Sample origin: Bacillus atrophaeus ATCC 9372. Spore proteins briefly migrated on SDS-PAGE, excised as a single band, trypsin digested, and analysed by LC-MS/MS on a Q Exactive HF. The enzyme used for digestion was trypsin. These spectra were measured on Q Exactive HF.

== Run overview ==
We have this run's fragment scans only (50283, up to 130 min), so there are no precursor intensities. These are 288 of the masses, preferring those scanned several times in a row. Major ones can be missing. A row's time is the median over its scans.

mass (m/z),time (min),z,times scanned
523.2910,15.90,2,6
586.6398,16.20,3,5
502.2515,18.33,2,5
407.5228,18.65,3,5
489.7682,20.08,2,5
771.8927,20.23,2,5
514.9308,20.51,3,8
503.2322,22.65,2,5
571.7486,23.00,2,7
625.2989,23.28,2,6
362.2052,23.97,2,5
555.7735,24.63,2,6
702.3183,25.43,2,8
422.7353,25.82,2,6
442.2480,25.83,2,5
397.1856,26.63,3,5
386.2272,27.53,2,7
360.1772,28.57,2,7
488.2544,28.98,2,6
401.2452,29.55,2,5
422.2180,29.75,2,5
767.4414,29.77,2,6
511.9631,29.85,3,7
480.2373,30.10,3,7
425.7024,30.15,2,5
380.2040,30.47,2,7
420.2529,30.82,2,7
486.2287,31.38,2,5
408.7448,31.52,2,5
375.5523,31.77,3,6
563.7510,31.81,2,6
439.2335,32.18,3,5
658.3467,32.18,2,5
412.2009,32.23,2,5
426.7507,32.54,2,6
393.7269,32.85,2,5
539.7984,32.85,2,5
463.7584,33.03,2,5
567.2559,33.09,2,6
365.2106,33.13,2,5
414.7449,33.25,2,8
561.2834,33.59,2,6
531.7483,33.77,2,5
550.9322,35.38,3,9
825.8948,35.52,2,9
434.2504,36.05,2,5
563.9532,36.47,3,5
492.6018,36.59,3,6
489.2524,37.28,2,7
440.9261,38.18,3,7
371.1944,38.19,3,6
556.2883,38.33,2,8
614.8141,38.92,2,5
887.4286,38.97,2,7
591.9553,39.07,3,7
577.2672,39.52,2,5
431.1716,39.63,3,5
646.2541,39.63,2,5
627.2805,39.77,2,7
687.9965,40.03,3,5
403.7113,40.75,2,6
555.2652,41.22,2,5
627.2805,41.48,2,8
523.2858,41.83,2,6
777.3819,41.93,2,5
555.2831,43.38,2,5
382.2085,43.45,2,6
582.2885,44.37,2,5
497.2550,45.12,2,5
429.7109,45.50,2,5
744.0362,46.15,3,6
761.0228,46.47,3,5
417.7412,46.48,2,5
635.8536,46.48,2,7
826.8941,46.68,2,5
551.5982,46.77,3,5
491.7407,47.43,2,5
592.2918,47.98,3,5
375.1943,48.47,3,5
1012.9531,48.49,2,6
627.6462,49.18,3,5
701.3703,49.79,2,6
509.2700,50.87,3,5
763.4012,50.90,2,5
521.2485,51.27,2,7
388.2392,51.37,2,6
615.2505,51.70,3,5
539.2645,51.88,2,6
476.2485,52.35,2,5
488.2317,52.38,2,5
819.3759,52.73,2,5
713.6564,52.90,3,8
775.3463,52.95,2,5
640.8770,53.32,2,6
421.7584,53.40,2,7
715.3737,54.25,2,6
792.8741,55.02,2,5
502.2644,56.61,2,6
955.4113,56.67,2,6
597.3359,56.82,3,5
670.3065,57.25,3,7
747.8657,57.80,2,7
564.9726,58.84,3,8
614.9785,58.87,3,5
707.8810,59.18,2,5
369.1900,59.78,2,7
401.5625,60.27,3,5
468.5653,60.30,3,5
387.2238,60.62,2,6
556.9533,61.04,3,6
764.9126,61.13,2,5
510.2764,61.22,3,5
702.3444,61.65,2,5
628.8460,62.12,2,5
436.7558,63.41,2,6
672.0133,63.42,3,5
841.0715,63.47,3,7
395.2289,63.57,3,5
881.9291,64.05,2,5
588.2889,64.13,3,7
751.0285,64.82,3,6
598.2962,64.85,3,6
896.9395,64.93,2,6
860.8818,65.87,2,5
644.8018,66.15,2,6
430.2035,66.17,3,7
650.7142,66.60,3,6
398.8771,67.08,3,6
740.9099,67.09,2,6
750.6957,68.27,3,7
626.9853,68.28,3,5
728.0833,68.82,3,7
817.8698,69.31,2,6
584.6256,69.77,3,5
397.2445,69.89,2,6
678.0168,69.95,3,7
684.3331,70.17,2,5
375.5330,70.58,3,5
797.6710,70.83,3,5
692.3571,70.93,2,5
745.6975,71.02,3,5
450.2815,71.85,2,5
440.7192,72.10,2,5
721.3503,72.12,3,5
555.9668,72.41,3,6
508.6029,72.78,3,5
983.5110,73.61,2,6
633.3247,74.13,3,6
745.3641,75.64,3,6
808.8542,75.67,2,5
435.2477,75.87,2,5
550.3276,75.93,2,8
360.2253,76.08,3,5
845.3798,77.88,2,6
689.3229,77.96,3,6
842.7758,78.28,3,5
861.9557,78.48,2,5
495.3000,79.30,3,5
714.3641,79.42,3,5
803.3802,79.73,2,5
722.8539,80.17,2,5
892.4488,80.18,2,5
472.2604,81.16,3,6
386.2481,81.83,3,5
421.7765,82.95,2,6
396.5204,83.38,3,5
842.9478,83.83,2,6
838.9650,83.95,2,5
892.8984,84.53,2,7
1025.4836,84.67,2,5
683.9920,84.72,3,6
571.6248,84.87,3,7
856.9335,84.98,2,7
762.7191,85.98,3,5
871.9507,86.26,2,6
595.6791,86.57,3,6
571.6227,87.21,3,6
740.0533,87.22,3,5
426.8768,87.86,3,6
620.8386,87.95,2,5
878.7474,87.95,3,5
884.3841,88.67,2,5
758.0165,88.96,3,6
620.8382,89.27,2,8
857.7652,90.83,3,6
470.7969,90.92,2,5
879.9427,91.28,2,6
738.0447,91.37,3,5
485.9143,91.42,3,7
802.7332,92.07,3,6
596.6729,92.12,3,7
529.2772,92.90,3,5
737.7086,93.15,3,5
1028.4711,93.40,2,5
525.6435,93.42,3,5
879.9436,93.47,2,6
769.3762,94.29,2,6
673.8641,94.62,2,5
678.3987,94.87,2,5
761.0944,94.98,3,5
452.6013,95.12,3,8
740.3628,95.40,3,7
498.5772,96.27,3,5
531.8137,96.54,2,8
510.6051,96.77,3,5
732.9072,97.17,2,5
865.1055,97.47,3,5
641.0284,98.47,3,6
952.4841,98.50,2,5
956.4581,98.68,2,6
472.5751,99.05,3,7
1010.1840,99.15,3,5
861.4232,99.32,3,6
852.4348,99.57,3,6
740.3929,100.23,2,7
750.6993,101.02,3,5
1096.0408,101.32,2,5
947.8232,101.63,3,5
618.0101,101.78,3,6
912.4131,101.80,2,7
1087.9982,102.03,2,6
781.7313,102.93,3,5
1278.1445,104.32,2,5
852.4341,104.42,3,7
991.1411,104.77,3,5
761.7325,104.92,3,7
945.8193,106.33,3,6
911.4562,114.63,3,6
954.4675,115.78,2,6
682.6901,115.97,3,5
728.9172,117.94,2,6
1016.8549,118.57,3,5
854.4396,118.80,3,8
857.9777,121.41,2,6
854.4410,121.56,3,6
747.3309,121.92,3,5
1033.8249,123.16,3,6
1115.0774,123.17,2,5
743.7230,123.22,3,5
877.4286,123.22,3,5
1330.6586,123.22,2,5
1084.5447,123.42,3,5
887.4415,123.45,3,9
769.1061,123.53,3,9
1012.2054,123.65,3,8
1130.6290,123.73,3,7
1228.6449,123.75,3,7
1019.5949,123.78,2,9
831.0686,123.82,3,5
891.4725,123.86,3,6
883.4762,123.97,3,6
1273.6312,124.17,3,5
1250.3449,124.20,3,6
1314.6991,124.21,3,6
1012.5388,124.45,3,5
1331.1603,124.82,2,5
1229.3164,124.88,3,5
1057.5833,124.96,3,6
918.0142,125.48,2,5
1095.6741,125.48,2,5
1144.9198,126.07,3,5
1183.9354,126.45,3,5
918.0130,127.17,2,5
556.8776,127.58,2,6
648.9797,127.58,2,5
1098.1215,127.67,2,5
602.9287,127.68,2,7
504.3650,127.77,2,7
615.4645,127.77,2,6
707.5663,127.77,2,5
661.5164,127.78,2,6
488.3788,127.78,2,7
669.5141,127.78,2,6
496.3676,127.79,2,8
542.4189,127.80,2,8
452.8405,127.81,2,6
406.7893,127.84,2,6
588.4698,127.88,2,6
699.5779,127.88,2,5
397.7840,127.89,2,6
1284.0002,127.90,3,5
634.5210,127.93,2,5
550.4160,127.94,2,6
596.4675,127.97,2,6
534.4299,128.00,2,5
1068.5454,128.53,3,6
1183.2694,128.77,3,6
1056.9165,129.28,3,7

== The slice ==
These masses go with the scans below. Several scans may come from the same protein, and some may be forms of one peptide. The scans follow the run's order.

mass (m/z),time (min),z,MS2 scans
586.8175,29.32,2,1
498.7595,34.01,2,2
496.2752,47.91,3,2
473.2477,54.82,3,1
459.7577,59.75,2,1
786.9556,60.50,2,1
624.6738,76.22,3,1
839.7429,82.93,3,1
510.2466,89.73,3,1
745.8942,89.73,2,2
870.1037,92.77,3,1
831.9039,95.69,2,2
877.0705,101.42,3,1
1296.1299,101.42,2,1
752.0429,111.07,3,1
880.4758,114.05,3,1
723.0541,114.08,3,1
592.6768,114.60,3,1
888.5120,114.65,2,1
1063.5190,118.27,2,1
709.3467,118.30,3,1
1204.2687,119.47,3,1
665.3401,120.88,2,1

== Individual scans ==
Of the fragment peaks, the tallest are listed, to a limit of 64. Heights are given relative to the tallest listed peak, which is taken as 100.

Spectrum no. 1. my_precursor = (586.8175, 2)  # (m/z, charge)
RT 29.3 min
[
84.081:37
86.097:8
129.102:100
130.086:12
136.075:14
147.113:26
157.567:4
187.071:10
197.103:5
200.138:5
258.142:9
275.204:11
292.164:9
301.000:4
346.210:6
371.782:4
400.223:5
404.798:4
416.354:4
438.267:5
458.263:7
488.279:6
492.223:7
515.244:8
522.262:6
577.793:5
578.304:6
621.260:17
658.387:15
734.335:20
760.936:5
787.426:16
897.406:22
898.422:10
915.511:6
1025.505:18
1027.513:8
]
Fragment assignments: y1 +K = 147.11 | y3 +AQ = 346.21 | y5 +AA = 488.28 | y7 +AV = 658.39 | y8 +E = 787.43 | y9 +K = 915.51 | y9^2+ = 458.26 | b2 +DA = 187.07 | b5 +AKE = 515.24 | y1-18 = 129.10 | y1-17 = 130.09 | y2-17 = 258.14 | y4-17 = 400.22 | p-17^2+ = 578.30 | immonium K-17 = 84.08
Call: DAAKEAVAAAQK (0.99)
Source protein: Dihydroxyacetone/glyceraldehyde kinase (BATR1942_05715, A0ABM5LWF2)

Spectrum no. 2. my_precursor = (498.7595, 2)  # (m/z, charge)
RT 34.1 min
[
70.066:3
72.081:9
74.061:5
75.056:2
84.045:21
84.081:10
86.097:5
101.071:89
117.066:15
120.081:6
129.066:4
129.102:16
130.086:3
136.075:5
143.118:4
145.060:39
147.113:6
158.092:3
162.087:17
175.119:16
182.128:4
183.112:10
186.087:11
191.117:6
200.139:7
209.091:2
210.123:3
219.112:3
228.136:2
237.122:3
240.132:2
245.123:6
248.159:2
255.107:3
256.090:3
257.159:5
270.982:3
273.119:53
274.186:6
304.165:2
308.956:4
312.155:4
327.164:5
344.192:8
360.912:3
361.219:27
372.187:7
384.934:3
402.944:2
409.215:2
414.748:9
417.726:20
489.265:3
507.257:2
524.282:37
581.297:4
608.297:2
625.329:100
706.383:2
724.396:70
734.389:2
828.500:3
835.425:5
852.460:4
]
Fragment assignments: y1 +R = 175.12 | y2 +V = 274.19 | y3 +S = 361.22 | y4 +Y = 524.28 | y5 +T = 625.33 | y6 +V = 724.40 | y7 +Q = 852.46 | b2 +SG = 145.06 | b3 +Q = 273.12 | b4 +V = 372.19 | y1-17 = 158.09 | y2-17 = 257.16 | y3-17 = 344.19 | y4-17 = 507.26 | y5-17 = 608.30 | y5-18^2+ = 304.17 | y6-18 = 706.38 | y7-17 = 835.43 | y7-18^2+ = 417.73 | b3-18 = 255.11 | b3-17 = 256.09 | a2 = 117.07 | a3 = 245.12 | GQ internal = 186.09 | immonium V = 72.08 | immonium T = 74.06 | immonium Q-17 = 84.05 | immonium Q = 101.07 | immonium Y = 136.08
Call: SGQVTYSVR (0.99)
Source protein: Dihydroxyacetone/glyceraldehyde kinase (BATR1942_05715, A0ABM5LWF2)

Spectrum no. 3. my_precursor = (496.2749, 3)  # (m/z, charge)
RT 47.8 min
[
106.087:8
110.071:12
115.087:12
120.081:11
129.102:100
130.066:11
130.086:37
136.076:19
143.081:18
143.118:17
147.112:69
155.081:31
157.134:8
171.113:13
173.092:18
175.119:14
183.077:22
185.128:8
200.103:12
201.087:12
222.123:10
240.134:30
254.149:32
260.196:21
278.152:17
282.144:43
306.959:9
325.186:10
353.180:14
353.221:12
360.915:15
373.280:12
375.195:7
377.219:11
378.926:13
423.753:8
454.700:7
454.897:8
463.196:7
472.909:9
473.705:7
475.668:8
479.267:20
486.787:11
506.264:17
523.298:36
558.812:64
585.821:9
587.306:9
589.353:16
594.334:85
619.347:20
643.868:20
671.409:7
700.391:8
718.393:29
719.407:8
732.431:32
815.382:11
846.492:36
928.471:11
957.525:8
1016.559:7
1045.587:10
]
Fragment assignments: y1 +K = 147.11 | y2 +I = 260.20 | y3 +I = 373.28 | y5 +TD = 589.35 | y6 +E = 718.39 | y7 +K = 846.49 | y7^2+ = 423.75 | y9 +AQ = 1045.59 | y9^2+ = 523.30 | y10^2+ +A = 558.81 | y11^2+ +A = 594.33 | y12^2+ +V = 643.87 | b2 +EA = 201.09 | y1-18 = 129.10 | y1-17 = 130.09 | y6-18 = 700.39 | y8-17 = 957.53 | y8-17^2+ = 479.27 | y11-17^2+ = 585.82 | b2-18 = 183.08 | b3-18 = 282.14 | b4-18 = 353.18 | a2 = 173.09 | AA-28 internal = 115.09 | AA internal = 143.08 | AV-28 internal = 143.12 | AV internal = 171.11 | AQ internal = 200.10
Call: EAVAAAQKETDIIK (0.99)
Source protein: Dihydroxyacetone/glyceraldehyde kinase (BATR1942_05715, A0ABM5LWF2)
Further peaks fit a co-eluting peptide: EKLIEVMK/2 at m/z 495.29, with y2 = 278.15 | y3 = 377.22 | y4 = 506.26 | y5 = 619.35 | y6 = 732.43

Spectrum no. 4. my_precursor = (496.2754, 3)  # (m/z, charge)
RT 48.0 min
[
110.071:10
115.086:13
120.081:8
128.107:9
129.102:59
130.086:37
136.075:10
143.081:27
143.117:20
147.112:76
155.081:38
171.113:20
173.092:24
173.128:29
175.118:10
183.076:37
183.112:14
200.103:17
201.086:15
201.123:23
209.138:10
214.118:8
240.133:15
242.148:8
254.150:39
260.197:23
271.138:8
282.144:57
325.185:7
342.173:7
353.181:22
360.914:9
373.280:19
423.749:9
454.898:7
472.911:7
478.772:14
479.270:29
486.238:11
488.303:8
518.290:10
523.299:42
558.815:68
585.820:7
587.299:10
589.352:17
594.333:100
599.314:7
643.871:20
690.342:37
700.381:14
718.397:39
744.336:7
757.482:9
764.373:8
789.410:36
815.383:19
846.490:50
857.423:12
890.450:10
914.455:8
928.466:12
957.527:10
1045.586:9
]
The same precursor as scan 3 and at about the same time. Recurring here: scan 3's y6, y7, y7^2+, y9, y9^2+, y10^2+, y11^2+ and y12^2+.
Fragment assignments: y1 +K = 147.11 | y2 +I = 260.20 | y3 +I = 373.28 | y4 +D = 488.30 | y5 +T = 589.35 | y6 +E = 718.40 | y7 +K = 846.49 | y7^2+ = 423.75 | y9 +AQ = 1045.59 | y9^2+ = 523.30 | y10^2+ +A = 558.82 | y11^2+ +A = 594.33 | y12^2+ +V = 643.87 | b2 +EA = 201.09 | y1-18 = 129.10 | y1-17 = 130.09 | y6-18 = 700.38 | y8-17 = 957.53 | y8-18^2+ = 478.77 | y8-17^2+ = 479.27 | y11-17^2+ = 585.82 | b2-18 = 183.08 | b3-18 = 282.14 | b4-18 = 353.18 | a2 = 173.09 | AA-28 internal = 115.09 | AA internal = 143.08 | AV-28 internal = 143.12 | AV internal = 171.11 | AQ internal = 200.10 | AAA internal = 214.12 | AVA internal = 242.15 | AAQ internal = 271.14 | AAAQ internal = 342.17
Call: EAVAAAQKETDIIK (0.99)
Source protein: Dihydroxyacetone/glyceraldehyde kinase (BATR1942_05715, A0ABM5LWF2)
Further peaks fit a co-eluting peptide: VTVGDEITR/2 at m/z 495.27, with y1 = 175.12 | b2 = 201.12 | y4 = 518.29 | y6 = 690.34 | y7 = 789.41 | y8 = 890.45

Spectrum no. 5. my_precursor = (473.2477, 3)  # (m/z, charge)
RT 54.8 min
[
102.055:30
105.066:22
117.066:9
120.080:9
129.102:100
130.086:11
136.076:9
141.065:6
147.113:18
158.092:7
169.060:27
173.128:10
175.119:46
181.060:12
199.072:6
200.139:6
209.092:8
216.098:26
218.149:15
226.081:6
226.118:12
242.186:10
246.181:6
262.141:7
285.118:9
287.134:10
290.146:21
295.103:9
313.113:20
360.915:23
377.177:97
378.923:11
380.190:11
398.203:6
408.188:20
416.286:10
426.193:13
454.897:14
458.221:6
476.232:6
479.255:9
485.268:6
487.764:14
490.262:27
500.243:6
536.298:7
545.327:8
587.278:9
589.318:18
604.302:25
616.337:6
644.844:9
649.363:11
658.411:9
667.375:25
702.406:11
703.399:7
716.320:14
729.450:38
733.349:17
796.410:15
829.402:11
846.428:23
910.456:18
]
Fragment assignments: y1 +R = 175.12 | y2 +D = 290.15 | y3 +S = 377.18 | y4 +L = 490.26 | y5 +N = 604.30 | y6 +E = 733.35 | y7 +L = 846.43 | y8^2+ +K = 487.76 | y11^2+ +GSL = 616.34 | y12^2+ +G = 644.84 | y1-17 = 158.09 | y5-17 = 587.28 | y6-17 = 716.32 | y7-17 = 829.40 | y8-17^2+ = 479.26 | b2-18 = 169.06 | b3-18 = 226.08 | b4-18 = 313.11 | b5-18 = 426.19 | b7-18 = 667.38 | b8-18 = 796.41 | b9-18 = 910.46 | a1 = 102.06 | a3 = 216.10 | LK internal = 242.19 | KLEN internal = 485.27
Call: EGGSLKLENLSDR (0.99)
Source protein: Anti-sigma factor antagonist (BATR1942_21095, A0ABM5M601)

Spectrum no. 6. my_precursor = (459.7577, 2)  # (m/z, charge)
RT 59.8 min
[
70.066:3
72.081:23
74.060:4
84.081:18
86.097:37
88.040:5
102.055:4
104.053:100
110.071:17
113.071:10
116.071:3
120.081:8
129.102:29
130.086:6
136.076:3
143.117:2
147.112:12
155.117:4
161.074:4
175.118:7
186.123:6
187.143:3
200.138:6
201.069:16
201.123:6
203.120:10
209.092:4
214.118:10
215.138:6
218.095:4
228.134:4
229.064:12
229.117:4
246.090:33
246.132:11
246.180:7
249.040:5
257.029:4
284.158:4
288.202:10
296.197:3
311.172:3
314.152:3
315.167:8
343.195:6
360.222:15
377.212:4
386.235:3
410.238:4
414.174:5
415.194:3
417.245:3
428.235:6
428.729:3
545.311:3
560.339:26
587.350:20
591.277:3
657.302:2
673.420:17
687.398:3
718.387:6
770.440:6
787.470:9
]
Fragment assignments: y1 +K = 147.11 | y2 +V = 246.18 | y3 +N = 360.22 | y5 +TV = 560.34 | y6 +L = 673.42 | y7 +N = 787.47 | b2 +MN = 246.09 | y1-18 = 129.10 | y1-17 = 130.09 | y3-17 = 343.20 | y7-17 = 770.44 | b2-17 = 229.06 | a2 = 218.10 | VN-28 internal = 186.12 | LT-28 internal = 187.14 | NL-28 internal = 200.14 | TV internal = 201.12 | VN internal = 214.12 | LT internal = 215.14 | NL internal = 228.13 | TVN internal = 315.17 | immonium V = 72.08 | immonium T = 74.06 | immonium K-17 = 84.08 | immonium L/I = 86.10 | immonium M = 104.05
Call: MNLTVNVK (0.99)
Source protein: Anti-sigma factor antagonist (BATR1942_21095, A0ABM5M601)
Further peaks fit a co-eluting peptide: DKFEHMGIEIR/3 at m/z 458.90, with y1 = 175.12 | y2 = 288.20 | y3 = 417.25 | y5 = 587.35 | b5 = 657.30 | y6 = 718.39

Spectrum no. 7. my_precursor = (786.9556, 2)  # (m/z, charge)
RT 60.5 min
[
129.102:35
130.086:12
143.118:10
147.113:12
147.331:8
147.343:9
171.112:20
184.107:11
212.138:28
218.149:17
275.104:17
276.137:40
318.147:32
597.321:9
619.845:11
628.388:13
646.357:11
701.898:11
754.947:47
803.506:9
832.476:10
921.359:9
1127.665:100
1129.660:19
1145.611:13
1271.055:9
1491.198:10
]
Fragment assignments: y1 +K = 147.11 | y2 +A = 218.15 | y11 = 1127.67 | y12^2+ +K = 628.39 | y13^2+ +M(ox) = 701.90 | b2 +AV = 171.11 | b3 +M(ox) = 318.15 | y1-18 = 129.10 | y1-17 = 130.09 | b12-18^2+ = 619.85 | a2 = 143.12 | M(ox)K internal = 276.14 | PVEGTI internal = 597.32
Call: AVM(ox)KPVEGTILTVAK (0.90)
Source protein: Dihydroxyacetone/glyceraldehyde kinase (BATR1942_05715, A0ABM5LWF2)

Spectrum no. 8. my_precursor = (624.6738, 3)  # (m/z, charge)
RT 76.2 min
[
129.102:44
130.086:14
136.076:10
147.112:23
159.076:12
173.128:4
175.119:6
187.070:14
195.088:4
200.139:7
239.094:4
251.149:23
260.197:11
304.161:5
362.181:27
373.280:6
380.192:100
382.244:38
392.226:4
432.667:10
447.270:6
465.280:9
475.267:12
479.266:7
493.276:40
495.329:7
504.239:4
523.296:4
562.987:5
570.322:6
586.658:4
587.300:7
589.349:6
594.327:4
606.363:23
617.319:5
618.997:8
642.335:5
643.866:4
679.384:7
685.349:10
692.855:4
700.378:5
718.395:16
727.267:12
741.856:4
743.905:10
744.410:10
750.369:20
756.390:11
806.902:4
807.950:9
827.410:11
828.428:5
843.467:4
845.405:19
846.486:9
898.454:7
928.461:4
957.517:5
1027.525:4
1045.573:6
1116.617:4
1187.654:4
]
Against scan 4, the neutral mass is about 385.20 Da heavier. Shared peaks include that scan's y3, y5, y6, y7, y9, y9^2+, y11^2+ and y12^2+.
Fragment assignments: y1 +K = 147.11 | y2 +I = 260.20 | y3 +I = 373.28 | y5 +TD = 589.35 | y6 +E = 718.40 | y7 +K = 846.49 | y9 +AQ = 1045.57 | y9^2+ = 523.30 | y10 +A = 1116.62 | y11 +A = 1187.65 | y11^2+ = 594.33 | y12^2+ +V = 643.87 | y13^2+ +A = 679.38 | y14^2+ +E = 743.91 | y15^2+ +K = 807.95 | y16^2+ +A = 843.47 | b2 +DA = 187.07 | b7 = 685.35 | b8 +A = 756.39 | b9 +A = 827.41 | b10 +A = 898.45 | b13^2+ +QKE = 642.34 | b14^2+ +T = 692.86 | b15^2+ +D = 750.37 | b16^2+ +I = 806.90 | y1-18 = 129.10 | y1-17 = 130.09 | y6-18 = 700.38 | y8-17 = 957.52 | y8-17^2+ = 479.27 | b15-17^2+ = 741.86 | a2 = 159.08 | p-17^3+ = 619.00 | y14^2+ M+1 = 744.41
Call: DAAKEAVAAAQKETDIIK (0.99)
Source protein: Dihydroxyacetone/glyceraldehyde kinase (BATR1942_05715, A0ABM5LWF2)

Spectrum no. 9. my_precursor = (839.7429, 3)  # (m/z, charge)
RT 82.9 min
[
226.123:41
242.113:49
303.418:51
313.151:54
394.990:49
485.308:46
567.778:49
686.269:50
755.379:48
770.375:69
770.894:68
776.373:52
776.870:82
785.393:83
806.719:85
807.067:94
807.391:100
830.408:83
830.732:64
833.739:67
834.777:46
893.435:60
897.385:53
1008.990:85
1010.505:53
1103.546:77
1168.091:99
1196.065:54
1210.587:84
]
Fragment assignments: none made
Call: unidentified

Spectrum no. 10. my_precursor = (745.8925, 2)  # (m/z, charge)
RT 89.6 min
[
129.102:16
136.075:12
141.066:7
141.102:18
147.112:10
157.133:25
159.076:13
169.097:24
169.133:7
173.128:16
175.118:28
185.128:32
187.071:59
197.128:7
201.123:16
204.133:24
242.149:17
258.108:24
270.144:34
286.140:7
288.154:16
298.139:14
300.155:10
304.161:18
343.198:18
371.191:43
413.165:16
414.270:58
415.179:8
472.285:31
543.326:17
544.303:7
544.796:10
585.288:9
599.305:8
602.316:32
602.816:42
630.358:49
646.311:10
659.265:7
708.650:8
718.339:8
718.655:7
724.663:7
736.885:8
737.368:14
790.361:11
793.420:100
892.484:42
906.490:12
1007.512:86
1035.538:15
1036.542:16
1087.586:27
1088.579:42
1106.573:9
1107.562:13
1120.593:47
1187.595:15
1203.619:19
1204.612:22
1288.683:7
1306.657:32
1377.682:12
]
Fragment assignments: y1 +R = 175.12 | y4 +PSL = 472.29 | y5 +A = 543.33 | y6 +S = 630.36 | y7 +Y = 793.42 | y8 +V = 892.48 | y9 +D = 1007.51 | y10 +I = 1120.59 | y12 +GE = 1306.66 | y13 +A = 1377.68 | b2 +IA = 185.13 | b3 +G = 242.15 | b4 +E = 371.19 | b6 +ID = 599.31 | a2 = 157.13 | a4 = 343.20 | p-18^2+ = 736.89 | SA-18 internal = 141.07 | AP-28 internal = 141.10 | SA internal = 159.08 | AP internal = 169.10 | SL-28 internal = 173.13 | GE internal = 187.07 | SL internal = 201.12 | AGE internal = 258.11 | GEI internal = 300.16 | GEID internal = 415.18 | immonium Y = 136.08
Call: IAGEIDVYSAPSLR (0.90)
Source protein: Anti-sigma factor antagonist (BATR1942_21095, A0ABM5M601)

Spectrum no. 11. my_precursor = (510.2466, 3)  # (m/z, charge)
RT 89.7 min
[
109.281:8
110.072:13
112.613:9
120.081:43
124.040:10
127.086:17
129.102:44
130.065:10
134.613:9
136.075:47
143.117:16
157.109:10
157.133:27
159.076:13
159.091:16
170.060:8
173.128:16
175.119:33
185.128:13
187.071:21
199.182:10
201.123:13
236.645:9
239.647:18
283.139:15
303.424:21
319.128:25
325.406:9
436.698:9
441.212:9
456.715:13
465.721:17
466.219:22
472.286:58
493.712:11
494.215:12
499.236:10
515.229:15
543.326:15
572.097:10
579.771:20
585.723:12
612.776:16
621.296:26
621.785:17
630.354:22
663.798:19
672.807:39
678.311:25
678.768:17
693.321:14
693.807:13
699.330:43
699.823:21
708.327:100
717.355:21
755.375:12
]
Against scan 10, the neutral mass is about 37.95 Da heavier. The peaks in common include that scan's b2, y1, y4, y5 and y6.
Fragment assignments: y1 +R = 175.12 | y4 +PSL = 472.29 | y4^2+ = 236.65 | y5 +A = 543.33 | y6 +S = 630.35 | y10^2+ = 579.77 | y12^2+ +GE = 672.81 | y13^2+ +A = 708.33 | b2 +IA = 185.13 | y1-18 = 157.11 | y12-18^2+ = 663.80 | y13-18^2+ = 699.33 | y13-17^2+ = 699.82 | a2 = 157.13 | SA internal = 159.08 | SL-28 internal = 173.13 | GE internal = 187.07 | SL internal = 201.12 | immonium Y = 136.08
Call: IAGEIDVYSAPSLR with a calcium ion in place of two protons (+37.947 Da) (unlocalised) (0.90)
Source protein: Anti-sigma factor antagonist (BATR1942_21095, A0ABM5M601)

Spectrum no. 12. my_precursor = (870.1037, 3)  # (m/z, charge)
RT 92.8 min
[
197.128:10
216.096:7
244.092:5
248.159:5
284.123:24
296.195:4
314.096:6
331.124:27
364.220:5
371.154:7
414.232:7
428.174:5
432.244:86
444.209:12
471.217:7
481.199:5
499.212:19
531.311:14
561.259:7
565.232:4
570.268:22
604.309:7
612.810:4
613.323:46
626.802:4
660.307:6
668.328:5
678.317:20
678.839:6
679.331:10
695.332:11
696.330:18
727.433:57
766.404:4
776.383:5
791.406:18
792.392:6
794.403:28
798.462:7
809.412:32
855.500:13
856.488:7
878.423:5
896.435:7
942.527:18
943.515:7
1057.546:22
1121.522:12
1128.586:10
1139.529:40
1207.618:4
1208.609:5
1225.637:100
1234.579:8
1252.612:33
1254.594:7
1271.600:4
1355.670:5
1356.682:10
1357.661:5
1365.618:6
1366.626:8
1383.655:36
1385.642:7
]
Fragment assignments: y2 +TK = 248.16 | y4 +PS = 432.24 | y5 +V = 531.31 | y7 +PV = 727.43 | y7^2+ = 364.22 | y8 +A = 798.46 | y9 +G = 855.50 | y10 +S = 942.53 | y11 +D = 1057.55 | y12 +A = 1128.59 | y13 +P = 1225.64 | y13^2+ = 613.32 | y14 +M = 1356.68 | y14^2+ = 678.84 | b6 = 696.33 | b7 +I = 809.41 | b8 +S = 896.44 | b10 +QD = 1139.53 | b10^2+ = 570.27 | b11 +L = 1252.61 | b11^2+ = 626.80 | b12 +M = 1383.66 | b14^2+ +PA = 776.38 | y4-18 = 414.23 | y13-18 = 1207.62 | y13-17 = 1208.61 | y13-18^2+ = 604.31 | b5-18 = 565.23 | b6-18 = 678.32 | b7-18 = 791.41 | b7-17 = 792.39 | b8-18 = 878.42 | b10-18 = 1121.52 | b10-18^2+ = 561.26 | b12-17 = 1366.63 | PV internal = 197.13 | SQ internal = 216.10 | QD internal = 244.09 | PAD internal = 284.12 | PVV internal = 296.20 | SQD internal = 331.12 | PADS internal = 371.15 | PADSG internal = 428.17 | ISQD internal = 444.21 | PADSGA internal = 499.21
Call: EQHTSIISQDLMPADSGAPVVPSTK (0.99)
Source protein: Dihydroxyacetone/glyceraldehyde kinase (BATR1942_05715, A0ABM5LWF2)

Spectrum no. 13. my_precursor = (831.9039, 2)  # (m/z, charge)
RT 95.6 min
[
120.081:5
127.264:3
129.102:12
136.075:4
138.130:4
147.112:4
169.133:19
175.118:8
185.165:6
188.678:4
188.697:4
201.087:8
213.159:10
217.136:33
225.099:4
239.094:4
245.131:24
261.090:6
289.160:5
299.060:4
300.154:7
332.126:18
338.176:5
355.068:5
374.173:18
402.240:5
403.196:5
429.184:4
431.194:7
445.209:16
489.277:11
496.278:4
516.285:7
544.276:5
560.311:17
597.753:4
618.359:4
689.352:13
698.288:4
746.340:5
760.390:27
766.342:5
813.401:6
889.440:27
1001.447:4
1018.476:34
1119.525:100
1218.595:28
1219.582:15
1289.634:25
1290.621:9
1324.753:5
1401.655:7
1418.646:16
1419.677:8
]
Fragment assignments: y1 +R = 175.12 | y2 +N = 289.16 | y3 +L = 402.24 | y4 +S = 489.28 | y5 +A = 560.31 | y6 +E = 689.35 | y7 +A = 760.39 | y8 +E = 889.44 | y9 +E = 1018.48 | y10 +T = 1119.53 | y11 +V = 1218.60 | y12 +A = 1289.63 | b2 +LM = 245.13 | b3 +E = 374.17 | b4 +A = 445.21 | b5 +V = 544.28 | y9-17 = 1001.45 | y13-17 = 1401.66 | y14-18^2+ = 766.34 | a2 = 217.14 | a5 = 516.29 | EA internal = 201.09 | ME internal = 261.09 | EAV internal = 300.15 | MEA internal = 332.13 | MEAV internal = 431.19
Call: LMEAVTEEAEASLNR (0.99)
Source protein: Dihydroxyacetone/glyceraldehyde kinase (BATR1942_05715, A0ABM5LWF2)

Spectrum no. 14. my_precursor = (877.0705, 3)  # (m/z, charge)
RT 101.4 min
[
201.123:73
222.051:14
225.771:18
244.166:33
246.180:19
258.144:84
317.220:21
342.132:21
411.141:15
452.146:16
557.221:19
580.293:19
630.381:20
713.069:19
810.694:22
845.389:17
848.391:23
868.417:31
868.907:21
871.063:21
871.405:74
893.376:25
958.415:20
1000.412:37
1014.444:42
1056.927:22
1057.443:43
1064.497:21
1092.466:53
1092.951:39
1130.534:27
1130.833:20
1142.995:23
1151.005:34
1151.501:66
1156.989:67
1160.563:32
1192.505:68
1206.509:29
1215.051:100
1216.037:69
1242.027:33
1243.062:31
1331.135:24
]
Fragment assignments: y2 +VK = 246.18 | y3 +A = 317.22 | y6 +IAE = 630.38 | y17^2+ = 893.38 | y19^2+ +IE = 1014.44 | y22^2+ +SSV = 1151.01 | y24^2+ +GA = 1215.05 | b2 +SI = 201.12 | b3 +G = 258.14 | y24-17^2+ = 1206.51 | p-18^3+ = 871.06 | p-17^3+ = 871.41 | y22^2+ M+1 = 1151.50
Call: SIGASSVIEGGQTMNPSTEDIAEAVK with a calcium ion in place of two protons (+37.947 Da); the site is not settled (0.40)
Source protein: Dihydroxyacetone/glyceraldehyde kinase (BATR1942_05715, A0ABM5LWF2), if the peptide is right

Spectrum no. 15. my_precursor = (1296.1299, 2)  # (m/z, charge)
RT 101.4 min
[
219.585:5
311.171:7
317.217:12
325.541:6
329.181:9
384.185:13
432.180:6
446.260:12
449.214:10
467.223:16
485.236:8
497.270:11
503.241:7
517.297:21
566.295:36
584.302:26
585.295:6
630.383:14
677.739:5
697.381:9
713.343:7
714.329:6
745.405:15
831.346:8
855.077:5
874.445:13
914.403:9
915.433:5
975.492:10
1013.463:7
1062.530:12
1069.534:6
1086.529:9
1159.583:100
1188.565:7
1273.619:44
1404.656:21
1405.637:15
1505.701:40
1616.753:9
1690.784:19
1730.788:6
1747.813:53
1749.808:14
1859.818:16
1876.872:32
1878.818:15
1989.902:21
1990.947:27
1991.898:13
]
Fragment assignments: y3 +AVK = 317.22 | y4 +E = 446.26 | y5 +A = 517.30 | y6 +I = 630.38 | y7 +D = 745.41 | y8 +E = 874.45 | y9 +T = 975.49 | y10 +S = 1062.53 | y11 +P = 1159.58 | y12 +N = 1273.62 | y13 +M = 1404.66 | y14 +T = 1505.70 | y16 +GQ = 1690.78 | y17 +G = 1747.81 | y18 +E = 1876.87 | b4 = 329.18 | b6 +SS = 503.24 | b12 = 1086.53 | b17 = 1616.75 | y17-17 = 1730.79 | y18-17 = 1859.82 | b4-18 = 311.17 | b6-18 = 485.24 | b7-18 = 584.30 | b8-18 = 697.38 | b12-17 = 1069.53
Call: SIGASSVIEGGQTMNPSTEDIAEAVK (0.99)
Source protein: Dihydroxyacetone/glyceraldehyde kinase (BATR1942_05715, A0ABM5LWF2)

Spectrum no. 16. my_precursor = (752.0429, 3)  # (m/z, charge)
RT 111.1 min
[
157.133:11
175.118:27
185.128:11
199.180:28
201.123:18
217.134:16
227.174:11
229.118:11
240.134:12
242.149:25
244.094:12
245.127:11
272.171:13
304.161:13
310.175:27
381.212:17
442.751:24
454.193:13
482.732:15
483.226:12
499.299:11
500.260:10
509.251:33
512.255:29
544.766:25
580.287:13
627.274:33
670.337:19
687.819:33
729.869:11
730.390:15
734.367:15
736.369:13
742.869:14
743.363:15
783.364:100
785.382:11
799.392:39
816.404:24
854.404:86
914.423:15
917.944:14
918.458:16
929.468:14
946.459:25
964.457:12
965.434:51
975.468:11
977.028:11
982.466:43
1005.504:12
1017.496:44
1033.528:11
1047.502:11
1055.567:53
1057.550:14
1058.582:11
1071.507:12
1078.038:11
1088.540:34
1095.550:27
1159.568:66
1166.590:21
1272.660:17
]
Fragment assignments: y2 +YK = 310.18 | y3 +A = 381.21 | y4 +M = 512.26 | y5 +D = 627.27 | y7 +GV = 783.36 | y8 +A = 854.40 | y9 +Q = 982.47 | y10 +L = 1095.55 | y11 +A = 1166.59 | b7 = 799.39 | b8 +F = 946.46 | b9 +A = 1017.50 | b9^2+ = 509.25 | b10 +A = 1088.54 | b10^2+ = 544.77 | b11 +A = 1159.57 | b11^2+ = 580.29 | b12 +L = 1272.66 | b14^2+ +QA = 736.37 | y9-18 = 964.46 | y9-17 = 965.43 | y9-18^2+ = 482.73 | y9-17^2+ = 483.23 | b2-18 = 240.13 | b10-17 = 1071.51 | AL-28 internal = 157.13 | AL internal = 185.13 | LQ internal = 242.15 | NE internal = 244.09
Call: KEINANEFAAALQAGVDMAYK (0.99)
Source protein: Dihydroxyacetone/glyceraldehyde kinase (BATR1942_05715, A0ABM5LWF2)

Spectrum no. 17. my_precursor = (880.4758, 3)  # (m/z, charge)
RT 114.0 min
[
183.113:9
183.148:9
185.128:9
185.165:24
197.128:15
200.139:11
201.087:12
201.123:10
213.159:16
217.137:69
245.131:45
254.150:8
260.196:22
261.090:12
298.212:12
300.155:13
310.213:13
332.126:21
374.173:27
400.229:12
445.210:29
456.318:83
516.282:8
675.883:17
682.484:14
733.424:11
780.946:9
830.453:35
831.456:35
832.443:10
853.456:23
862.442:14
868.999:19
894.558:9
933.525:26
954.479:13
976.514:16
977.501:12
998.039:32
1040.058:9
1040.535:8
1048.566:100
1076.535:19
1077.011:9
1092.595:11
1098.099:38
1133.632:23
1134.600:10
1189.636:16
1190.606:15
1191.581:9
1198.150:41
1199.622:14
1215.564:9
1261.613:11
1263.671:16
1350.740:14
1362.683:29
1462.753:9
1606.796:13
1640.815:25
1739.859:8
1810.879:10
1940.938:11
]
Relative to scan 13, the neutral mass is about 976.61 Da heavier. Recurring here: scan 13's b2, b3 and b4.
Fragment assignments: y2 +LK = 260.20 | y4 +PV = 456.32 | y6 +LL = 682.48 | y8 +PD = 894.56 | y16^2+ = 869.00 | y17^2+ +E = 933.53 | y18^2+ +E = 998.04 | y19^2+ +T = 1048.57 | y20^2+ +V = 1098.10 | y21^2+ +A = 1133.63 | y22^2+ +E = 1198.15 | y23^2+ +M = 1263.67 | b2 +LM = 245.13 | b3 +E = 374.17 | b4 +A = 445.21 | b22^2+ = 1190.61 | y19-17^2+ = 1040.06 | y22-17^2+ = 1189.64 | a2 = 217.14 | VT-18 internal = 183.11 | VL-28 internal = 185.17 | PV internal = 197.13 | EA internal = 201.09 | VT internal = 201.12 | VL internal = 213.16 | ME internal = 261.09 | EAV internal = 300.16 | LPV internal = 310.21 | MEA internal = 332.13
Call: LMEAVTEEAEASLNRTPDLLPVLK (0.90)
Source protein: Dihydroxyacetone/glyceraldehyde kinase (BATR1942_05715, A0ABM5LWF2)

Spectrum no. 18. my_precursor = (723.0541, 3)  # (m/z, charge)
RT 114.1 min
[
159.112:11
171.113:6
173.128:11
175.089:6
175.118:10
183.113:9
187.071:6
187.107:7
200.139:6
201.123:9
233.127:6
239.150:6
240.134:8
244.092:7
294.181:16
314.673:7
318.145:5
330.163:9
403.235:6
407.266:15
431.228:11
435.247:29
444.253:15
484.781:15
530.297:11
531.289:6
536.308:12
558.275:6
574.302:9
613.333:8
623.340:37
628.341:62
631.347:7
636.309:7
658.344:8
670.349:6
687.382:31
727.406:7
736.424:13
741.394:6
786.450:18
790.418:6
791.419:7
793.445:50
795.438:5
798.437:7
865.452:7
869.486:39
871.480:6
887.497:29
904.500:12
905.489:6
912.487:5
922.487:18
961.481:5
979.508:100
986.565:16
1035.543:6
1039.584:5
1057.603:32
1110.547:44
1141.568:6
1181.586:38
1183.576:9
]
Fragment assignments: y2 +FK = 294.18 | y3 +L = 407.27 | y4 +E = 536.31 | y5 +S = 623.34 | y6 +I = 736.42 | y7 +G = 793.45 | y8 +E = 922.49 | y9 +G = 979.51 | y10 +M = 1110.55 | y11 +A = 1181.59 | b5 = 574.30 | b6 +I = 687.38 | b7 +V = 786.45 | b8 +T = 887.50 | b8^2+ = 444.25 | b9 +V = 986.57 | b10 +A = 1057.60 | b2-18 = 239.15 | b2-17 = 240.13 | b6-17 = 670.35 | b8-18 = 869.49 | b8-18^2+ = 435.25 | b9-18^2+ = 484.78 | b10-18 = 1039.58 | GI internal = 171.11 | VT-28 internal = 173.13 | VT-18 internal = 183.11 | GE internal = 187.07 | VT internal = 201.12 | GEG internal = 244.09 | PYG internal = 318.15 | ISE internal = 330.16 | PYGI internal = 431.23 | PYGIV internal = 530.30 | PYGIVT internal = 631.35
Call: KQPYGIVTVAMGEGISELFK (0.99)
Source protein: Dihydroxyacetone/glyceraldehyde kinase (BATR1942_05715, A0ABM5LWF2)

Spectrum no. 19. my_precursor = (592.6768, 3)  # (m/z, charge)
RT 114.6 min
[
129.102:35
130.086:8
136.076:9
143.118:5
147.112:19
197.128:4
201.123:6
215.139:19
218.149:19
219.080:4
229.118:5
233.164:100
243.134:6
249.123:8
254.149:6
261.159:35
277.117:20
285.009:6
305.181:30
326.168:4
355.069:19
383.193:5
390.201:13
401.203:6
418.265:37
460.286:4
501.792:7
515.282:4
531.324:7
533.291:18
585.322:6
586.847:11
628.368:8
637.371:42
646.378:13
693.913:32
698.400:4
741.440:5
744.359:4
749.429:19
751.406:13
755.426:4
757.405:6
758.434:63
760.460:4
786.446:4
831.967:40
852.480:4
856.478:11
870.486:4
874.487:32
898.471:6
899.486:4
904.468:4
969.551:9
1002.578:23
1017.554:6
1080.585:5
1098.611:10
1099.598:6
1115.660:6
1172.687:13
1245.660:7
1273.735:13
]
Fragment assignments: y1 +K = 147.11 | y2 +A = 218.15 | y3 +S = 305.18 | y4 +I = 418.27 | y5 +D = 533.29 | y6 +I = 646.38 | y8 +DI = 874.49 | y9 +K = 1002.58 | y9^2+ = 501.79 | y10 +L = 1115.66 | y11 +G = 1172.69 | y11^2+ = 586.85 | y12 +T = 1273.74 | y12^2+ = 637.37 | y13^2+ +I = 693.91 | y14^2+ +E = 758.43 | y15^2+ +F = 831.97 | b2 +LF = 261.16 | b3 +E = 390.20 | b9 = 1017.55 | y1-18 = 129.10 | y1-17 = 130.09 | y2-17 = 201.12 | y5-18 = 515.28 | y6-18 = 628.37 | y8-18 = 856.48 | y14-18^2+ = 749.43 | a2 = 233.16 | IT-18 internal = 197.13 | IT internal = 215.14 | DI internal = 229.12 | EI internal = 243.13 | FE-28 internal = 249.12 | FE internal = 277.12 | EITG internal = 401.20
Call: LFEITGLKDIIDISAK (0.99)
Source protein: Anti-sigma factor antagonist (BATR1942_21095, A0ABM5M601)
Further peaks fit a co-eluting peptide: AM(ox)VPLSEMFGYATALR/3 at m/z 591.63, with b2 = 219.08 | y4 = 460.29 | y5 = 531.32 | b7 = 744.36 | y7 = 751.41 | y8 = 898.47

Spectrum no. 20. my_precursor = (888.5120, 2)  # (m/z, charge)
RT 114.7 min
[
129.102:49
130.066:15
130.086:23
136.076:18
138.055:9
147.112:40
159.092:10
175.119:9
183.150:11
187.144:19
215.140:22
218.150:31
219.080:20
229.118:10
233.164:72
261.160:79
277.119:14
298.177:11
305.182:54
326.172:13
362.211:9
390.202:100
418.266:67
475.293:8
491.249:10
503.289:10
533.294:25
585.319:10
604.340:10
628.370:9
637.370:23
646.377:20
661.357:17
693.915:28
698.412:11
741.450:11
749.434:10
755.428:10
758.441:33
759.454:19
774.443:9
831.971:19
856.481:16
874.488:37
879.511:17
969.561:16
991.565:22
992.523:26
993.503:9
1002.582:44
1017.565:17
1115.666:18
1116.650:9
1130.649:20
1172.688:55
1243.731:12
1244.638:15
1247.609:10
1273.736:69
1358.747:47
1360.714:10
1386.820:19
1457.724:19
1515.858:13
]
The same neutral mass as scan 19, in a different charge state and at about the same time. The peaks in common include scan 19's y9, y10, y11, y12, y12^2+, y13^2+, y14^2+ and y15^2+.
Fragment assignments: y1 +K = 147.11 | y2 +A = 218.15 | y3 +S = 305.18 | y4 +I = 418.27 | y5 +D = 533.29 | y6 +I = 646.38 | y7 +I = 759.45 | y8 +D = 874.49 | y9 +K = 1002.58 | y10 +L = 1115.67 | y11 +G = 1172.69 | y12 +T = 1273.74 | y12^2+ = 637.37 | y13 +I = 1386.82 | y13^2+ = 693.92 | y14 +E = 1515.86 | y14^2+ = 758.44 | y15^2+ +F = 831.97 | b2 +LF = 261.16 | b3 +E = 390.20 | b4 +I = 503.29 | b5 +T = 604.34 | b6 +G = 661.36 | b7 +L = 774.44 | b9 +KD = 1017.57 | b10 +I = 1130.65 | b11 +I = 1243.73 | b12 +D = 1358.75 | y1-18 = 129.10 | y1-17 = 130.09 | y6-18 = 628.37 | y7-18 = 741.45 | y8-18 = 856.48 | y14-18^2+ = 749.43 | a2 = 233.16 | a3 = 362.21 | a4 = 475.29 | p-18^2+ = 879.51 | IT-28 internal = 187.14 | IT internal = 215.14 | DI internal = 229.12 | FE internal = 277.12 | FEIT internal = 491.25
Call: LFEITGLKDIIDISAK (0.99)
Source protein: Anti-sigma factor antagonist (BATR1942_21095, A0ABM5M601)

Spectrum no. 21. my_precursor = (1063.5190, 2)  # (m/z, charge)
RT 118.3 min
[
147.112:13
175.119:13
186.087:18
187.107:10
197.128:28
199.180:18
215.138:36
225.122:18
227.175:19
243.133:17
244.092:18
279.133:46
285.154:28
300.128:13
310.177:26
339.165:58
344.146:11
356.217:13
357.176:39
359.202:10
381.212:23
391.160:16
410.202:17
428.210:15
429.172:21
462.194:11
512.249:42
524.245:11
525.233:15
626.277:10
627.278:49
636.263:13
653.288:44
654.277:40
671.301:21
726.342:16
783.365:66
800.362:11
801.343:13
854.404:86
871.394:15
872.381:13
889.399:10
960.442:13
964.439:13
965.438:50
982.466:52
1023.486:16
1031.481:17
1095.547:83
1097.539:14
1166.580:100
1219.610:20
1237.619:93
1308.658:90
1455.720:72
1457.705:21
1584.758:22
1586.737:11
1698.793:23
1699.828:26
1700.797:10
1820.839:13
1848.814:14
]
Against scan 16, the neutral mass is about 128.08 Da lighter. Recurring here: that scan's y3, y4, y5, y7, y8, y9, y10 and y11. Moved by the same mass: scan 16's b7 to 671.30 (b6 here), b9 to 889.40 (b8 here), b10 to 960.44 (b9 here), b11 to 1031.48 (b10 here).
Fragment assignments: y1 +K = 147.11 | y2 +Y = 310.18 | y3 +A = 381.21 | y4 +M = 512.25 | y5 +D = 627.28 | y6 +V = 726.34 | y7 +G = 783.37 | y8 +A = 854.40 | y9 +Q = 982.47 | y10 +L = 1095.55 | y11 +A = 1166.58 | y12 +A = 1237.62 | y13 +A = 1308.66 | y14 +F = 1455.72 | y15 +E = 1584.76 | y16 +N = 1698.79 | b2 +EI = 243.13 | b3 +N = 357.18 | b4 +A = 428.21 | b6 +NE = 671.30 | b8 +FA = 889.40 | b9 +A = 960.44 | b10 +A = 1031.48 | y9-18 = 964.44 | y9-17 = 965.44 | y12-18 = 1219.61 | b2-18 = 225.12 | b3-18 = 339.17 | b4-18 = 410.20 | b5-18 = 524.25 | b5-17 = 525.23 | b6-18 = 653.29 | b6-17 = 654.28 | b7-18 = 800.36 | b7-17 = 801.34 | b8-18 = 871.39 | b8-17 = 872.38 | a2 = 215.14 | NA internal = 186.09 | NE internal = 244.09 | NAN internal = 300.13 | NEF internal = 391.16 | NANE internal = 429.17 | ANEF internal = 462.19
Call: EINANEFAAALQAGVDMAYK (0.99)
Source protein: Dihydroxyacetone/glyceraldehyde kinase (BATR1942_05715, A0ABM5LWF2)

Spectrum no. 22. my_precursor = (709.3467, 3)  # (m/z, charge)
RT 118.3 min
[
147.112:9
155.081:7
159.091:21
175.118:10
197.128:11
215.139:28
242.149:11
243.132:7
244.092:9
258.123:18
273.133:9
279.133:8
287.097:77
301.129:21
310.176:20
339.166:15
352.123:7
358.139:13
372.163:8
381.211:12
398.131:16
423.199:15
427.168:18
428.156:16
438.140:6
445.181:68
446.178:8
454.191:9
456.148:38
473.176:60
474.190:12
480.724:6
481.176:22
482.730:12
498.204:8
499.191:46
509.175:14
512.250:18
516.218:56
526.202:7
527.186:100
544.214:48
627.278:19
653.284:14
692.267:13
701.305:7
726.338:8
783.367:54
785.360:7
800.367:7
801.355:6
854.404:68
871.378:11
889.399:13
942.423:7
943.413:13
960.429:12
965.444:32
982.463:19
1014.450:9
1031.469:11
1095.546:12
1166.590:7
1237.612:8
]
Same neutral mass as scan 21, in a different charge state and at about the same time. The peaks in common include scan 21's y5, y6, y7, y8, y9, y10, y11 and y12.
Fragment assignments: y1 +K = 147.11 | y2 +Y = 310.18 | y3 +A = 381.21 | y4 +M = 512.25 | y5 +D = 627.28 | y6 +V = 726.34 | y7 +G = 783.37 | y8 +A = 854.40 | y9 +Q = 982.46 | y10 +L = 1095.55 | y11 +A = 1166.59 | y12 +A = 1237.61 | b2 +EI = 243.13 | b8 = 889.40 | b9 +A = 960.43 | b10 +A = 1031.47 | y9-17 = 965.44 | y9-18^2+ = 482.73 | b3-18 = 339.17 | b6-18 = 653.28 | b9-18 = 942.42 | b9-17 = 943.41 | b10-17 = 1014.45 | a2 = 215.14 | DMAY internal = 481.18
Call: EINANEFAAALQAGVDMAYK (0.99)
Source protein: Dihydroxyacetone/glyceraldehyde kinase (BATR1942_05715, A0ABM5LWF2)

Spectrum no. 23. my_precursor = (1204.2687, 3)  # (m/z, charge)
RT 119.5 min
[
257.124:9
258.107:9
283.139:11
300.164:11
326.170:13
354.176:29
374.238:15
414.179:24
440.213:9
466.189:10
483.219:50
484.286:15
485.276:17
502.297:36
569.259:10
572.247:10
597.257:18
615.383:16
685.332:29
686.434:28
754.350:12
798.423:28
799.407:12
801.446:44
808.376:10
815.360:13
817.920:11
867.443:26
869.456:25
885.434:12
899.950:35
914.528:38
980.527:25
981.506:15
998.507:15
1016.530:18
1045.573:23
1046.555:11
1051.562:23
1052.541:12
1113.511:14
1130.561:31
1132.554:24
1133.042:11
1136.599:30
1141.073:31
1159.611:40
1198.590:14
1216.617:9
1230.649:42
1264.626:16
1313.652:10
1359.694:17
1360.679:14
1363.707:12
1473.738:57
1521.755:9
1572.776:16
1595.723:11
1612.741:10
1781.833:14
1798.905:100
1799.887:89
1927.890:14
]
Fragment assignments: y3 +QVK = 374.24 | y4 +Q = 502.30 | y5 +I = 615.38 | y7 +DA = 801.45 | y8 +L = 914.53 | y9 +M = 1045.57 | y10 +N = 1159.61 | y11 +A = 1230.65 | y12 +E = 1359.69 | y13 +N = 1473.74 | y16 +PEV = 1798.91 | y16^2+ = 899.95 | y20^2+ = 1141.07 | b9 = 885.43 | y4-18 = 484.29 | y4-17 = 485.28 | y20-17^2+ = 1132.55 | b8-18 = 754.35 | b9-18 = 867.44 | b10-18 = 980.53 | b10-17 = 981.51 | b11-18 = 1051.56 | b11-17 = 1052.54 | b13-17 = 1313.65 | p-17^3+ = 1198.59 | QQ internal = 257.12 | QE internal = 258.11 | PQG internal = 283.14 | PEV internal = 326.17 | PQQ internal = 354.18 | PQGM internal = 414.18 | PEVN internal = 440.21 | PQQE internal = 483.22 | PEVNE internal = 569.26 | PQGMSA internal = 572.25
Call: TVPQGMSALLAFNPQQEPEVNEANMLDAIQQVK (0.90)
Source protein: Dihydroxyacetone/glyceraldehyde kinase (BATR1942_05715, A0ABM5LWF2)

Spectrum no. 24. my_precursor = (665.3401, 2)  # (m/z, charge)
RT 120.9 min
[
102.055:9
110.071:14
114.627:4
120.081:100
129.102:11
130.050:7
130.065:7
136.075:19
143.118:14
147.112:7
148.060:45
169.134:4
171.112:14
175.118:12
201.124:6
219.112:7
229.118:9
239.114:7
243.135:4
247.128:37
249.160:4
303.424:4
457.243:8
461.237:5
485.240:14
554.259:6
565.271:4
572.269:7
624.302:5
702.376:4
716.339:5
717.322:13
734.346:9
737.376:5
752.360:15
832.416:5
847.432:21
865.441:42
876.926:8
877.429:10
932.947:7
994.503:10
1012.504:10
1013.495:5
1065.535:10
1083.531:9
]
Fragment assignments: y1 +E = 148.06 | y2 +V = 247.13 | b6 = 752.36 | b7 +I = 865.44 | b8 +F = 1012.50 | b9 +A = 1083.53 | y1-18 = 130.05 | y2-18 = 229.12 | b4-17 = 485.24 | b5-17 = 572.27 | b6-18 = 734.35 | b7-18 = 847.43 | b8-18 = 994.50 | b9-18 = 1065.54 | AV-28 internal = 143.12 | AV internal = 171.11 | FA internal = 219.11 | PLYS internal = 461.24 | PLYSY internal = 624.30 | immonium E = 102.06 | immonium F = 120.08 | immonium Y = 136.08
Call: QPLYSYIFAVE (0.99)
Source protein: Dihydroxyacetone/glyceraldehyde kinase (BATR1942_05715, A0ABM5LWF2)

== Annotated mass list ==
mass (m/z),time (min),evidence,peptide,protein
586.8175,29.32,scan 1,DAAKEAVAAAQK,Dihydroxyacetone/glyceraldehyde kinase (A0ABM5LWF2)
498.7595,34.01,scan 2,SGQVTYSVR,Dihydroxyacetone/glyceraldehyde kinase (A0ABM5LWF2)
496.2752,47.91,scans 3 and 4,EAVAAAQKETDIIK,Dihydroxyacetone/glyceraldehyde kinase (A0ABM5LWF2)
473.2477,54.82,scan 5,EGGSLKLENLSDR,Anti-sigma factor antagonist (A0ABM5M601)
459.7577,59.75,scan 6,MNLTVNVK,Anti-sigma factor antagonist (A0ABM5M601)
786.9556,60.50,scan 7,AVM(ox)KPVEGTILTVAK,Dihydroxyacetone/glyceraldehyde kinase (A0ABM5LWF2)
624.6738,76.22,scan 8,DAAKEAVAAAQKETDIIK,Dihydroxyacetone/glyceraldehyde kinase (A0ABM5LWF2)
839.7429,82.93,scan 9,unlabelled,-
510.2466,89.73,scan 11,"IAGEIDVYSAPSLR plus a calcium ion in place of two protons (+37.947 Da), site not determined",Anti-sigma factor antagonist (A0ABM5M601)
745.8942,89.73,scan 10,IAGEIDVYSAPSLR,Anti-sigma factor antagonist (A0ABM5M601)
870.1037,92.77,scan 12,EQHTSIISQDLMPADSGAPVVPSTK,Dihydroxyacetone/glyceraldehyde kinase (A0ABM5LWF2)
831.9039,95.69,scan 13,LMEAVTEEAEASLNR,Dihydroxyacetone/glyceraldehyde kinase (A0ABM5LWF2)
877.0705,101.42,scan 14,SIGASSVIEGGQTMNPSTEDIAEAVK + a calcium ion in place of two protons (+37.947 Da) (site open) (only a guess),"Dihydroxyacetone/glyceraldehyde kinase (A0ABM5LWF2), if the peptide is right"
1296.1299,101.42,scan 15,SIGASSVIEGGQTMNPSTEDIAEAVK,Dihydroxyacetone/glyceraldehyde kinase (A0ABM5LWF2)
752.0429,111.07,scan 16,KEINANEFAAALQAGVDMAYK,Dihydroxyacetone/glyceraldehyde kinase (A0ABM5LWF2)
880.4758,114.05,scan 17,LMEAVTEEAEASLNRTPDLLPVLK,Dihydroxyacetone/glyceraldehyde kinase (A0ABM5LWF2)
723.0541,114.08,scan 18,KQPYGIVTVAMGEGISELFK,Dihydroxyacetone/glyceraldehyde kinase (A0ABM5LWF2)
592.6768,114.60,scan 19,LFEITGLKDIIDISAK,Anti-sigma factor antagonist (A0ABM5M601)
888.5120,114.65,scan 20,LFEITGLKDIIDISAK,Anti-sigma factor antagonist (A0ABM5M601)
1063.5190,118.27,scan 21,EINANEFAAALQAGVDMAYK,Dihydroxyacetone/glyceraldehyde kinase (A0ABM5LWF2)
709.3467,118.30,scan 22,EINANEFAAALQAGVDMAYK,Dihydroxyacetone/glyceraldehyde kinase (A0ABM5LWF2)
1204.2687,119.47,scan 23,TVPQGMSALLAFNPQQEPEVNEANMLDAIQQVK,Dihydroxyacetone/glyceraldehyde kinase (A0ABM5LWF2)
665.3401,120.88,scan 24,QPLYSYIFAVE,Dihydroxyacetone/glyceraldehyde kinase (A0ABM5LWF2)

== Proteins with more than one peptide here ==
- Scans 1, 2, 3, 4, 7, 8, 12, 13, 15, 16, 17, 18, 21, 22, 23 and 24: 14 peptides of Dihydroxyacetone/glyceraldehyde kinase (BATR1942_05715, A0ABM5LWF2). These scans cover residues 103-180, 314-384, 422-463 and 547-557 of its 557 residues. Scan 14 may belong here too.
- Scans 5, 6, 10, 11, 19 and 20: 4 peptides of Anti-sigma factor antagonist (BATR1942_21095, A0ABM5M601). These scans cover residues 1-8, 18-31, 72-84 and 88-103 of its 109 residues.